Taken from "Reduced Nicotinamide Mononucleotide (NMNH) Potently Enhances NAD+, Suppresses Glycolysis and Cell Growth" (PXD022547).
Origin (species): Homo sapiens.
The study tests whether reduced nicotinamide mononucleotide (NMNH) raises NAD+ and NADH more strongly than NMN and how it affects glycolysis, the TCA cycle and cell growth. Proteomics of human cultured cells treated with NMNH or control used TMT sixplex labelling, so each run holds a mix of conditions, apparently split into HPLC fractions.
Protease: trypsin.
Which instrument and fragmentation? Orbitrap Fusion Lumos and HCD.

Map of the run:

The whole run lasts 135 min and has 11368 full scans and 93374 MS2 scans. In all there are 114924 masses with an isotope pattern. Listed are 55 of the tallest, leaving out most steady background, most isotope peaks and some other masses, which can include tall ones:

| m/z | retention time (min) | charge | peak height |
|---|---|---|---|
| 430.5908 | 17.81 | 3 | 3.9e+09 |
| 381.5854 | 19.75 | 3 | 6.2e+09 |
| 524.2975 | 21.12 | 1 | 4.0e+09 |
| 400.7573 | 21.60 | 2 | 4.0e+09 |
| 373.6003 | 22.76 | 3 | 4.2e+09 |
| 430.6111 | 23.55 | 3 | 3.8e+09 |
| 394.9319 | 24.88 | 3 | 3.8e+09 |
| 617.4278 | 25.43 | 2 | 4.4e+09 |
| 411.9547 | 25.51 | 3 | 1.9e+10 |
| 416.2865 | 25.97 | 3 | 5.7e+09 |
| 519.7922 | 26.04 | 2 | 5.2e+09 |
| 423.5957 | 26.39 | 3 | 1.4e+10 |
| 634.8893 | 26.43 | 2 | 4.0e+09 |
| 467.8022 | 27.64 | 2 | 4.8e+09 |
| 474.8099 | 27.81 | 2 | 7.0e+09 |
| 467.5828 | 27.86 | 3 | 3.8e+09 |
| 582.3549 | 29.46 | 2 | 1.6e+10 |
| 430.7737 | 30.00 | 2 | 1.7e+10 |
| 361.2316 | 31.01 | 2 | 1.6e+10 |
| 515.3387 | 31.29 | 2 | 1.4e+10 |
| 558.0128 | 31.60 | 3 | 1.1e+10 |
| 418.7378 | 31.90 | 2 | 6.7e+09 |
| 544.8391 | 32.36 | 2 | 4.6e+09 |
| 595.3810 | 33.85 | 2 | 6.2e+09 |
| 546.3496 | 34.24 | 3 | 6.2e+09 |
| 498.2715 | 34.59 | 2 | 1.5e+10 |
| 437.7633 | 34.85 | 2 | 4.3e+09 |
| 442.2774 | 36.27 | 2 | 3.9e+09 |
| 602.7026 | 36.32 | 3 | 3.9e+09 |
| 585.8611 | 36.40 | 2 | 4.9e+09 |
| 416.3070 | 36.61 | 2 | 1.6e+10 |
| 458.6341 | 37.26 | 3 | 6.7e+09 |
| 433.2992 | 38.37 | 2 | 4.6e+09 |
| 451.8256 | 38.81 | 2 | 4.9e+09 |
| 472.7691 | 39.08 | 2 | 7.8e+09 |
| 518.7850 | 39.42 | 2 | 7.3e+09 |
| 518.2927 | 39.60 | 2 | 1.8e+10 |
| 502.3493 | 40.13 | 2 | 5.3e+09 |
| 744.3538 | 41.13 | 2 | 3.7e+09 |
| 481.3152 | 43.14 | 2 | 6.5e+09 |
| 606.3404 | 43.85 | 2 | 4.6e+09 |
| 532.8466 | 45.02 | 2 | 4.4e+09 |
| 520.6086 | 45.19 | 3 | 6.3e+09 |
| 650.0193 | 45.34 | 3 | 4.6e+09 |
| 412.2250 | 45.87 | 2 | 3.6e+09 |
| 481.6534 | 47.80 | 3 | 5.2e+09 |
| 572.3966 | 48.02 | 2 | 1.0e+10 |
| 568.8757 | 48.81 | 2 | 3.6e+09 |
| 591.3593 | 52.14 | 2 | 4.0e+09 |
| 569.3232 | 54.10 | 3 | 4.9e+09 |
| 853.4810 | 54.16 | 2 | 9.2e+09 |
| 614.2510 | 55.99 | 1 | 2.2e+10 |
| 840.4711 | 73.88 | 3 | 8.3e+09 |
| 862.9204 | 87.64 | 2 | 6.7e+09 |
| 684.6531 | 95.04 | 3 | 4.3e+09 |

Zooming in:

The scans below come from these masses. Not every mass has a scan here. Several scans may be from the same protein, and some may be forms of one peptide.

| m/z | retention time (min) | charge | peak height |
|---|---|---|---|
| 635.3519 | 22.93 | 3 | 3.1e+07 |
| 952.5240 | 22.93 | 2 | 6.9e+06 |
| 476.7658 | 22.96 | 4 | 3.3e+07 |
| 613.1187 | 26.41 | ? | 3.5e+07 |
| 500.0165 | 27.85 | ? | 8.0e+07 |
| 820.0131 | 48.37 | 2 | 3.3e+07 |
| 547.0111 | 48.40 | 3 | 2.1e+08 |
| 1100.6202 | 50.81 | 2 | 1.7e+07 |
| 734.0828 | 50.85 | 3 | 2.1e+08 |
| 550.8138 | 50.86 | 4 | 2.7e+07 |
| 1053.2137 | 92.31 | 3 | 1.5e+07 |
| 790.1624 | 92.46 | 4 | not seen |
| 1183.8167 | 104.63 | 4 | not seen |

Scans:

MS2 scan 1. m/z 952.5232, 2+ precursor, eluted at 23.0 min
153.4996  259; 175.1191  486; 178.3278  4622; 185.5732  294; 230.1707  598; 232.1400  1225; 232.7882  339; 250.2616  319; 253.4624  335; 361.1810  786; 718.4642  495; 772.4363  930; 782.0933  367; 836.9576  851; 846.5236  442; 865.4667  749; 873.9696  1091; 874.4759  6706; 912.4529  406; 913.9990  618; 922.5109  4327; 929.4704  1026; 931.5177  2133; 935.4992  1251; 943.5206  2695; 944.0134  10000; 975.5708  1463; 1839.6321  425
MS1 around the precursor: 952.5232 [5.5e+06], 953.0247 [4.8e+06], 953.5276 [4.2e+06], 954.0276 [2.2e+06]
Marked peaks: y1 (175.1191); y2 (232.1400); y3 (361.1810); y8 (929.4704); b2 (718.4642); b3 (846.5236); b4 (975.5708); b9²⁺ (772.4363); b10²⁺ (836.9576); b11²⁺ (865.4667); y8-NH3 (912.4529); p-H2O²⁺ (943.5206); p-NH3²⁺ (944.0134); intact tag (230.1707)
Proposed peptide: (tmt)-MK(tmt)QEPVRSEEGR
Match confidence: 99%

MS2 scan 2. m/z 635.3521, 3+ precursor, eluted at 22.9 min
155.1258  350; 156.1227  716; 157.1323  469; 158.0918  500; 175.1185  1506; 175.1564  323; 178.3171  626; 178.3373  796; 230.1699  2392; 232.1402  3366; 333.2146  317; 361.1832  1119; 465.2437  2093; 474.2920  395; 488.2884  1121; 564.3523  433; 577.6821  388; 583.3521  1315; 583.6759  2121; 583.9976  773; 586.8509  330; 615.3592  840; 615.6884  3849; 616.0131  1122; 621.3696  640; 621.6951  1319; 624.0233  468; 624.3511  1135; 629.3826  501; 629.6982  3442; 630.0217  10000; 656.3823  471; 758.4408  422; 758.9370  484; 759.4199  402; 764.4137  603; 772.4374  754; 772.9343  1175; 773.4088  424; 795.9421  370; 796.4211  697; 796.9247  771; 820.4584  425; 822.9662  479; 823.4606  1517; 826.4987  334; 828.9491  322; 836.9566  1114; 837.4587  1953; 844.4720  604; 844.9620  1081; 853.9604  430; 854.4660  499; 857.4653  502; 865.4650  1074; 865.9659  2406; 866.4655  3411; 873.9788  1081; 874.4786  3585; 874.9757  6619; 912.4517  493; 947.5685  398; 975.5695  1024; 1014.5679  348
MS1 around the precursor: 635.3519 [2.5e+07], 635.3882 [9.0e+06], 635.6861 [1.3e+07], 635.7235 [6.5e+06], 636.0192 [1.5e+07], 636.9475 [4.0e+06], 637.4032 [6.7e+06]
The same neutral mass as scan 1, in a different charge state and at about the same time. Recurring here: that scan's b4, b9²⁺, b10²⁺, b11²⁺, y1, y2 and y3.
Marked peaks: y1 (175.1185); y2 (232.1402); y3 (361.1832); y8²⁺ (465.2437); b4 (975.5695); b4²⁺ (488.2884); b9²⁺ (772.4374); b10²⁺ (836.9566); b11²⁺ (865.4650); y1-NH3 (158.0918); y8-NH3 (912.4517); a1 (333.2146); a4 (947.5685); intact tag (230.1699); b9²⁺ iso1 (772.9343); b10²⁺ iso1 (837.4587)
Proposed peptide: (tmt)-MK(tmt)QEPVRSEEGR
Match confidence: 90%

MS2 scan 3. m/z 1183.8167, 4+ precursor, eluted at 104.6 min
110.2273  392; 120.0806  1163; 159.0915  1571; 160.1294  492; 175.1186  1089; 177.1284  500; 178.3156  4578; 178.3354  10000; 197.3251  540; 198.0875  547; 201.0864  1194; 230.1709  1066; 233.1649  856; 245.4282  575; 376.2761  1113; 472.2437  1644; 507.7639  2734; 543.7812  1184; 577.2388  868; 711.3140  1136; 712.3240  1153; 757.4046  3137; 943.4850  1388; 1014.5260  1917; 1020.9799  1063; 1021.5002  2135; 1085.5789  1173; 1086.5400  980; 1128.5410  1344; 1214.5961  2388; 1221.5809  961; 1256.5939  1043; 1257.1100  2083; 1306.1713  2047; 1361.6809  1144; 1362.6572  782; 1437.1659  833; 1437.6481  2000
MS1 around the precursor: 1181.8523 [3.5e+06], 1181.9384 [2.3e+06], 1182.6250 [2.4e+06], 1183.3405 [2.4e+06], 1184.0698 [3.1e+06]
Marked peaks: y1 (175.1186); y5 (711.3140); y17²⁺ (1020.9799); y21²⁺ (1256.5939); b5 (757.4046); b6 (943.4850); b7 (1014.5260); b8 (1085.5789); b9 (1214.5961); b10 (1361.6809); immonium F (120.0806); immonium W (159.0915); intact tag (230.1709)
Proposed peptide: (tmt)-AQAEQWAAEFIQQQGTSDAWVDQFTRPVNTSALDMEFER at M+2
Match confidence: 60%
Also possible: (tmt)-AQAEQWAAEFIQQQGTSDAWVDQFTRPVN(deam)TSALDMEFER at M+1 (confidence 20%); (tmt)-AQAEQWAAEFIQQQGTSDAWVDQ(deam)FTRPVNTSALDMEFER at M+1 (confidence 10%)
Either deamidation, or the instrument picked a heavier isotope.

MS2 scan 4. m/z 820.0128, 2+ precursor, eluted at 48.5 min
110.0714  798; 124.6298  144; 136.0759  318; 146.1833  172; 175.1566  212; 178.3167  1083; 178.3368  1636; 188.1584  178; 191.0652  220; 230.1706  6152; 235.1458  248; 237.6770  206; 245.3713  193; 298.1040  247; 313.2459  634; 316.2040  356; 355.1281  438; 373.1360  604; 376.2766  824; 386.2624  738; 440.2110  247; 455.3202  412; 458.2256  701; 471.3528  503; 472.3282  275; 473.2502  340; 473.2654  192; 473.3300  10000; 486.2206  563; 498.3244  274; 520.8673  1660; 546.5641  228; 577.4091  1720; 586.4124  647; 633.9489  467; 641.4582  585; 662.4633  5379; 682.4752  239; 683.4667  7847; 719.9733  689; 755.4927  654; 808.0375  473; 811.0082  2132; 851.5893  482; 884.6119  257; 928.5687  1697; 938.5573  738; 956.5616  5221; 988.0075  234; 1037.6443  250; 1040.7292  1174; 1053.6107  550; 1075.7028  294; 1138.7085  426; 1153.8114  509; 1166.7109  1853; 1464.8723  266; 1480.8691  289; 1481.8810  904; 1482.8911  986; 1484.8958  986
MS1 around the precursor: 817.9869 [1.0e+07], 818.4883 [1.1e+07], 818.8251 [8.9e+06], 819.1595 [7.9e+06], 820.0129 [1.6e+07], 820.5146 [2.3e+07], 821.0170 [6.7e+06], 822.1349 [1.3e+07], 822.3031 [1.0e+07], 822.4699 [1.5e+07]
Marked peaks: y1 (376.2766); y2 (473.3300); y3 (586.4124); y4 (683.4667); y5 (1040.7292); y5²⁺ (520.8673); y6 (1153.8114); y6²⁺ (577.4091); y7²⁺ (633.9489); y8²⁺ (662.4633); y9²⁺ (719.9733); y10²⁺ (755.4927); b4 (373.1360); b5 (486.2206); b7 (956.5616); b8 (1053.6107); b9 (1166.7109); y2-H2O (455.3202); b3-H2O (298.1040); b4-H2O (355.1281); b7-H2O (938.5573); a5 (458.2256); a7 (928.5687); a9 (1138.7085); p-H2O²⁺ (811.0082); internal LK(tmt) (471.3528); internal GILK(tmt) (641.4582); intact tag (230.1706)
Proposed peptide: EADGILK(tmt)PLPK(tmt)
Match confidence: 99%

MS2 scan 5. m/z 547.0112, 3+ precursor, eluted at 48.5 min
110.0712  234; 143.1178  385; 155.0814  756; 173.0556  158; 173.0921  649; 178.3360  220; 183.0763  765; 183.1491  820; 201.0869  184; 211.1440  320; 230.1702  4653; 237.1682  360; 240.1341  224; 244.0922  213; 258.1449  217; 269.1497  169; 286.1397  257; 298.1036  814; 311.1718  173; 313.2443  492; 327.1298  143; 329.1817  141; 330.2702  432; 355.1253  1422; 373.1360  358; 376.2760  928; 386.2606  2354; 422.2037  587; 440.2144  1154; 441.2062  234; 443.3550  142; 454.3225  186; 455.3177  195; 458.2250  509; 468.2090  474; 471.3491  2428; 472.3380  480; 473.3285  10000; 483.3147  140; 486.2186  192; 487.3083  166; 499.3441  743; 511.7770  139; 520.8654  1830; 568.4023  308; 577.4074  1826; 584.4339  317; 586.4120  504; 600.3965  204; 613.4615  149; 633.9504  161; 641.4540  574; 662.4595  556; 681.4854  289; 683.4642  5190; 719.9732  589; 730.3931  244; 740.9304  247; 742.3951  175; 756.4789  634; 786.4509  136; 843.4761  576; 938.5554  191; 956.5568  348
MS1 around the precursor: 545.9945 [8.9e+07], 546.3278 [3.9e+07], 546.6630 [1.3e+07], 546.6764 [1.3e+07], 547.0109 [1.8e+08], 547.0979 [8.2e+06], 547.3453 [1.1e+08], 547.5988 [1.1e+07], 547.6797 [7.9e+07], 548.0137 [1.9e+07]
The same neutral mass as scan 4, at another charge and at about the same time. Recurring here: that scan's y2, y3, y4, y5²⁺, y6²⁺, y7²⁺, y8²⁺ and y9²⁺.
Marked peaks: y1 (376.2760); y2 (473.3285); y2²⁺ (237.1682); y3 (586.4120); y4 (683.4642); y5²⁺ (520.8654); y6²⁺ (577.4074); y7²⁺ (633.9504); y8²⁺ (662.4595); y9²⁺ (719.9732); b2 (201.0869); b4 (373.1360); b5 (486.2186); b7 (956.5568); y2-H2O (455.3177); y3-H2O (568.4023); b2-H2O (183.0763); b3-H2O (298.1036); b4-H2O (355.1253); b5-H2O (468.2090); b7-H2O (938.5554); a2 (173.0921); a5 (458.2250); internal DG (173.0556); internal PL-CO (183.1491); internal PL (211.1440); internal ADG (244.0922); internal DGI (286.1397); internal LK(tmt)-CO (443.3550); internal LK(tmt) (471.3491); internal ILK(tmt) (584.4339); internal GILK(tmt) (641.4540); internal ILK(tmt)P (681.4854); intact tag (230.1702)
Proposed peptide: EADGILK(tmt)PLPK(tmt)
Match confidence: 99%

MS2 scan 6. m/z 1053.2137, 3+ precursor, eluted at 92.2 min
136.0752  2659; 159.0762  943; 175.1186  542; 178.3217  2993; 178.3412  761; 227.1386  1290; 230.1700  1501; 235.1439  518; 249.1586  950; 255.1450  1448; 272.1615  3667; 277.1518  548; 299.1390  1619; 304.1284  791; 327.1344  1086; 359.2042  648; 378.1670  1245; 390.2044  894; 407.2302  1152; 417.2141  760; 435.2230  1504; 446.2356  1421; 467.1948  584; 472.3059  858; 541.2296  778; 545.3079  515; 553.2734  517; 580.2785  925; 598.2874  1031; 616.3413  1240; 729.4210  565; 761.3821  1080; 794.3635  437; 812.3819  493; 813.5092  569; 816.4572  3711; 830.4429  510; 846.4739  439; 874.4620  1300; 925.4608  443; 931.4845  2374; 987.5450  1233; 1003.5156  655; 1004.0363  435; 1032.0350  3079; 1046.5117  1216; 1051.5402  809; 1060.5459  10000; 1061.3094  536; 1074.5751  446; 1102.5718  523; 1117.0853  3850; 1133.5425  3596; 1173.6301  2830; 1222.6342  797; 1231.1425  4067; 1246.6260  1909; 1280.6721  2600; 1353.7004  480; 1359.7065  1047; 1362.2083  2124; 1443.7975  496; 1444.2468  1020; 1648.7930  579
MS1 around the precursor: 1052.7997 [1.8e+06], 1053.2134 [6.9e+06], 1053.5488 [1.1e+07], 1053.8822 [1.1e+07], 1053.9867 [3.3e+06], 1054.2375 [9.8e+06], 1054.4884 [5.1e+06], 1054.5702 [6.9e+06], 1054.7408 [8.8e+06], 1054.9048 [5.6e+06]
Marked peaks: y1 (175.1186); y3 (359.2042); y4 (446.2356); y5 (545.3079); y6 (616.3413); y7 (729.4210); y8 (816.4572); y9 (931.4845); y10 (1046.5117); y11 (1133.5425); y12 (1246.6260); y13 (1359.7065); y15 (1648.7930); y16²⁺ (1003.5156); y17²⁺ (1032.0350); y18²⁺ (1060.5459); y19²⁺ (1117.0853); y20²⁺ (1173.6301); y21²⁺ (1231.1425); y22²⁺ (1280.6721); y23²⁺ (1362.2083); b2 (159.0762); b3 (272.1615); b4 (435.2230); b5 (598.2874); b7 (812.3819); b8 (925.4608); y2-NH3 (255.1450); y18-H2O²⁺ (1051.5402); y21-NH3²⁺ (1222.6342); y23-NH3²⁺ (1353.7004); b4-H2O (417.2141); b5-H2O (580.2785); b7-H2O (794.3635); b16-H2O²⁺ (1004.0363); a4 (407.2302); internal YY-CO (299.1390); internal YY (327.1344); internal YVD (378.1670); internal GGK(tmt) (472.3059); internal YYVD (541.2296); immonium Y (136.0752); intact tag (230.1700)
Proposed peptide: SALYYVDLIGGK(tmt)C(cam)ELLSDDSLAVSSPR
Match confidence: 99%

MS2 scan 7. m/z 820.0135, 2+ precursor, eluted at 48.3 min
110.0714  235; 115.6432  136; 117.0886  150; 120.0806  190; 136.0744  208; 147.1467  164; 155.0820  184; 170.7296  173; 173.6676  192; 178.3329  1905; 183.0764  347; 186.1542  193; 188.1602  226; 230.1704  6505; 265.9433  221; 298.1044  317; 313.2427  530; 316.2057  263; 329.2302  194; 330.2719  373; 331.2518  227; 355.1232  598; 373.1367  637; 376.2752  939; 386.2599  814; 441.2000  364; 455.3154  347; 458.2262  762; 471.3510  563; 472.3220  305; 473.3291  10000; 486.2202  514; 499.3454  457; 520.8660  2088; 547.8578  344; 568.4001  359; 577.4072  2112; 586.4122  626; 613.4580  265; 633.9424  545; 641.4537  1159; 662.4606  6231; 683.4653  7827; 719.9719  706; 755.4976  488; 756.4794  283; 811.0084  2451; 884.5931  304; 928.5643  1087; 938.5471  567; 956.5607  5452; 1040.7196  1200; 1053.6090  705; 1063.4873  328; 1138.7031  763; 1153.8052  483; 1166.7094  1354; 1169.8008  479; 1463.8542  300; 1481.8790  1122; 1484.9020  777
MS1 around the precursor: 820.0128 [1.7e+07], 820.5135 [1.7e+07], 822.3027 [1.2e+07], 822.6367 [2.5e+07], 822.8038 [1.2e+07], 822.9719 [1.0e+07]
The same neutral mass as scan 5, in a different charge state and at about the same time. Recurring here: that scan's y2, y3, y4, y5²⁺, y6²⁺, y7²⁺, y8²⁺ and y9²⁺.
Marked peaks: y1 (376.2752); y2 (473.3291); y3 (586.4122); y4 (683.4653); y5 (1040.7196); y5²⁺ (520.8660); y6 (1153.8052); y6²⁺ (577.4072); y7²⁺ (633.9424); y8²⁺ (662.4606); y9²⁺ (719.9719); y10²⁺ (755.4976); b4 (373.1367); b5 (486.2202); b7 (956.5607); b8 (1053.6090); b9 (1166.7094); y2-H2O (455.3154); y3-H2O (568.4001); b2-H2O (183.0764); b3-H2O (298.1044); b4-H2O (355.1232); b7-H2O (938.5471); a5 (458.2262); a7 (928.5643); a9 (1138.7031); p-H2O²⁺ (811.0084); internal LK(tmt) (471.3510); internal GILK(tmt) (641.4537); intact tag (230.1704)
Proposed peptide: EADGILK(tmt)PLPK(tmt)
Match confidence: 99%

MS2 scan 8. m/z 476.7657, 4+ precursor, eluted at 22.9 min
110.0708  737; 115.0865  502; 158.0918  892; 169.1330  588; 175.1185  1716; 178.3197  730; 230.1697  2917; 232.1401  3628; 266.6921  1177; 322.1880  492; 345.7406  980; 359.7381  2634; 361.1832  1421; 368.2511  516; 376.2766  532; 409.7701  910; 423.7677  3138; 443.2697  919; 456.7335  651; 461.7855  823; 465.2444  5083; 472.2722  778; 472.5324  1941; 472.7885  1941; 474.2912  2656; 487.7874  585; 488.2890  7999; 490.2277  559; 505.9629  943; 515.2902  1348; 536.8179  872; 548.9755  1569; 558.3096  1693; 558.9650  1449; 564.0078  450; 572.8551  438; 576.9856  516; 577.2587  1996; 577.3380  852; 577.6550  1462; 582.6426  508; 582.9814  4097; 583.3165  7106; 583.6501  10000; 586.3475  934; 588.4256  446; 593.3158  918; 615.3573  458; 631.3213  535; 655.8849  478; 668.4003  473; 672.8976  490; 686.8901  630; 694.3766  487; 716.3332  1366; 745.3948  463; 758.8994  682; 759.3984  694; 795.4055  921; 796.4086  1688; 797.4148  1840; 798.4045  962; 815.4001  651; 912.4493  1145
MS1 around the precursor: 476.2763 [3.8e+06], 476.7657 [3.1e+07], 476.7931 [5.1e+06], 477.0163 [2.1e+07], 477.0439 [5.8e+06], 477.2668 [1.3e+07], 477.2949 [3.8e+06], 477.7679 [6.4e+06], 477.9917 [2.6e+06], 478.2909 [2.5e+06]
Same neutral mass as scan 2, at another charge and at about the same time. Shared peaks include that scan's b4²⁺, y1, y2, y3 and y8²⁺.
Marked peaks: y1 (175.1185); y2 (232.1401); y3 (361.1832); y4 (490.2277); y5 (577.2587); y8²⁺ (465.2444); b2²⁺ (359.7381); b3²⁺ (423.7677); b4²⁺ (488.2890); b5²⁺ (536.8179); b6²⁺ (586.3475); b7³⁺ (443.2697); b9³⁺ (515.2902); b10³⁺ (558.3096); y1-NH3 (158.0918); y6-NH3 (716.3332); y7-NH3 (815.4001); y8-NH3 (912.4493); y8-NH3²⁺ (456.7335); b6-H2O²⁺ (577.3380); b7-NH3²⁺ (655.8849); intact tag (230.1697)
Proposed peptide: (tmt)-MK(tmt)QEPVRSEEGR
Match confidence: 99%

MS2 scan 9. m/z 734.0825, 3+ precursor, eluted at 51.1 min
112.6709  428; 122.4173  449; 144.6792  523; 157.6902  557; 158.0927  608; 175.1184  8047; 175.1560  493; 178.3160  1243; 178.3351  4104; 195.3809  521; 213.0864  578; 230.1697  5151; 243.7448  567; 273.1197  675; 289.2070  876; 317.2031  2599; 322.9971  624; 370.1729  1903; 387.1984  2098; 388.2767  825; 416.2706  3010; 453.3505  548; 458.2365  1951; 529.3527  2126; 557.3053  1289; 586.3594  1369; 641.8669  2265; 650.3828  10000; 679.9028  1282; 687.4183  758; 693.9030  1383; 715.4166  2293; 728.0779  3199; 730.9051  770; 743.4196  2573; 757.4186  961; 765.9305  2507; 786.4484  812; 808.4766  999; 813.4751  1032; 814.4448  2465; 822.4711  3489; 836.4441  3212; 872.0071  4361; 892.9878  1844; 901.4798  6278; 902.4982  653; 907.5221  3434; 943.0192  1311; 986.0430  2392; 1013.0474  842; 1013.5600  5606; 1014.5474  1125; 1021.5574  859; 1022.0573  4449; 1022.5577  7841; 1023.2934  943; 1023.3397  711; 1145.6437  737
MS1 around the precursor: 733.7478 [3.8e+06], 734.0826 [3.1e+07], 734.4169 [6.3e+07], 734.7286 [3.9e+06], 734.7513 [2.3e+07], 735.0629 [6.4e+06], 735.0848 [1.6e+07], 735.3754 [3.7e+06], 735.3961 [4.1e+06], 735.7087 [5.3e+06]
Marked peaks: y1 (175.1184); y3 (387.1984); y4 (458.2365); y5 (557.3053); y7 (757.4186); y8 (814.4448); y9²⁺ (586.3594); y10²⁺ (650.3828); y12²⁺ (743.4196); y14²⁺ (836.4441); y15²⁺ (892.9878); b1 (317.2031); b2 (416.2706); b3 (529.3527); b5 (715.4166); b6 (786.4484); b7 (901.4798); b9²⁺ (693.9030); b11²⁺ (765.9305); b12²⁺ (822.4711); b13²⁺ (872.0071); b14²⁺ (907.5221); b16²⁺ (1013.5600); y1-NH3 (158.0927); y2-NH3 (273.1197); y3-NH3 (370.1729); y10-NH3²⁺ (641.8669); b12-H2O²⁺ (813.4751); a1 (289.2070); a2 (388.2767); a5 (687.4183); p-H2O³⁺ (728.0779); internal PD (213.0864); intact tag (230.1697)
Proposed peptide: (tmt)-SVLGEADQK(tmt)GSLVAPDR
Match confidence: 99%

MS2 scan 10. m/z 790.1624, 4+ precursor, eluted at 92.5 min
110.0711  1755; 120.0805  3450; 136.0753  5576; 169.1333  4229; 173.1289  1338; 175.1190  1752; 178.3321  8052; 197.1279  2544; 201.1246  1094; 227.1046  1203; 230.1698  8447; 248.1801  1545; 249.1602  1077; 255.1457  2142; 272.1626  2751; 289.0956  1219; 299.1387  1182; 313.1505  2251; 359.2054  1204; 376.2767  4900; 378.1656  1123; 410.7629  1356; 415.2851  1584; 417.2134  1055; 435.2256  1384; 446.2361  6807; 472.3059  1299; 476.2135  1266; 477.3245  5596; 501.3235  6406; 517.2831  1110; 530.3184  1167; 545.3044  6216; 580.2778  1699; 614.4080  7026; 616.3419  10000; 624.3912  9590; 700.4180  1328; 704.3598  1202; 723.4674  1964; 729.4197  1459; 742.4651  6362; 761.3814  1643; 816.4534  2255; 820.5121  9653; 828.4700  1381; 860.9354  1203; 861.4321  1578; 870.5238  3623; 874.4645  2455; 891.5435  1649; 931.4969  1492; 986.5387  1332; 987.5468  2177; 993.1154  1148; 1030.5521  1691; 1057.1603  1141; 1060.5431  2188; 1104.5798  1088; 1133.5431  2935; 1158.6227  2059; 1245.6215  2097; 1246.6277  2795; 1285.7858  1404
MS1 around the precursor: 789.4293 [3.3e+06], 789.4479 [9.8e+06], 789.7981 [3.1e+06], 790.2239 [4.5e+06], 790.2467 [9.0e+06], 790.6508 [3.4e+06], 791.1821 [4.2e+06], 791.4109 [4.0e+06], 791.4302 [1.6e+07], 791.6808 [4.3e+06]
Same neutral mass as scan 6, in a different charge state and at about the same time. The peaks in common include scan 6's y5, y6, y7, y8, y9, y11, y12 and y18²⁺.
Marked peaks: y1 (175.1190); y3 (359.2054); y4 (446.2361); y5 (545.3044); y6 (616.3419); y7 (729.4197); y8 (816.4534); y9 (931.4969); y11 (1133.5431); y12 (1246.6277); y18²⁺ (1060.5431); b3 (272.1626); b4 (435.2256); y2-NH3 (255.1457); b4-H2O (417.2134); b5-H2O (580.2778); internal YVD (378.1656); internal GGK(tmt) (472.3059); internal GK(tmt)C(cam)E (704.3598); immonium Y (136.0753); intact tag (230.1698)
Proposed peptide: SALYYVDLIGGK(tmt)C(cam)ELLSDDSLAVSSPR
Match confidence: 99%

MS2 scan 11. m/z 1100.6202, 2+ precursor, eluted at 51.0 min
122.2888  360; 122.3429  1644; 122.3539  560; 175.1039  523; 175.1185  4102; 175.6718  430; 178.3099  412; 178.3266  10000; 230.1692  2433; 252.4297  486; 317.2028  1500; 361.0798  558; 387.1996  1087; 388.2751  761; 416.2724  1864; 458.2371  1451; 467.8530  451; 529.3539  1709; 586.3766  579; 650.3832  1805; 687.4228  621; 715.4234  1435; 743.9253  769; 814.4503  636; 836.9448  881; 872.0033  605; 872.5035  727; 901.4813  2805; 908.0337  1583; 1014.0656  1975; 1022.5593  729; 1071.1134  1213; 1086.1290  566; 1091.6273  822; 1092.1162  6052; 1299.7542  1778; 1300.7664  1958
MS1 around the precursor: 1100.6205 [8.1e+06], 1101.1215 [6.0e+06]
Same neutral mass as scan 9, at another charge and at about the same time. Recurring here: scan 9's b5, b7, b13²⁺, y1, y3, y4, y8 and y10²⁺.
Marked peaks: y1 (175.1185); y3 (387.1996); y4 (458.2371); y8 (814.4503); y10 (1299.7542); y10²⁺ (650.3832); b1 (317.2028); b2 (416.2724); b3 (529.3539); b4 (586.3766); b5 (715.4234); b7 (901.4813); b13²⁺ (872.0033); a2 (388.2751); a5 (687.4228); p-H2O²⁺ (1091.6273); p-NH3²⁺ (1092.1162); intact tag (230.1692); b13²⁺ iso1 (872.5035); y10 iso1 (1300.7664)
Proposed peptide: (tmt)-SVLGEADQK(tmt)GSLVAPDR
Match confidence: 99%

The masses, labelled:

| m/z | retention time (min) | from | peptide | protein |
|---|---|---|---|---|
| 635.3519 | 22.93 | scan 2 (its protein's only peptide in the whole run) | (tmt)-MK(tmt)QEPVRSEEGR | RHOC (rests on one peptide) |
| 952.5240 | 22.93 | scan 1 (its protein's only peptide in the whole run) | (tmt)-MK(tmt)QEPVRSEEGR | RHOC (rests on one peptide) |
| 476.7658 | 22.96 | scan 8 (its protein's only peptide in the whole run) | (tmt)-MK(tmt)QEPVRSEEGR | RHOC (rests on one peptide) |
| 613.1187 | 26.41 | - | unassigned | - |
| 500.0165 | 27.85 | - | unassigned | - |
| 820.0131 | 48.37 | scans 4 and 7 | EADGILK(tmt)PLPK(tmt) | AARS1 |
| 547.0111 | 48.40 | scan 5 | EADGILK(tmt)PLPK(tmt) | AARS1 |
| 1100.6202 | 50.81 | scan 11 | (tmt)-SVLGEADQK(tmt)GSLVAPDR | AARS1 |
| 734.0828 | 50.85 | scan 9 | (tmt)-SVLGEADQK(tmt)GSLVAPDR | AARS1 |
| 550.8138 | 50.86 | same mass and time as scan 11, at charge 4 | (tmt)-SVLGEADQK(tmt)GSLVAPDR | AARS1 |
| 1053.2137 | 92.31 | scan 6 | SALYYVDLIGGK(tmt)C(cam)ELLSDDSLAVSSPR | APEH |
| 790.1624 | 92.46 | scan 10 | SALYYVDLIGGK(tmt)C(cam)ELLSDDSLAVSSPR | APEH |
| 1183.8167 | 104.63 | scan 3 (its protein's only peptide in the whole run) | (tmt)-AQAEQWAAEFIQQQGTSDAWVDQFTRPVNTSALDMEFER at M+2 (uncertain) | PEX5 (rests on one peptide) |

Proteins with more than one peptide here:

- Scans 4, 5, 7, 9 and 11: 2 peptides of Alanine--tRNA ligase, cytoplasmic (AARS1, P49588). These scans cover residues 225-235 and 617-633 of its 968 residues.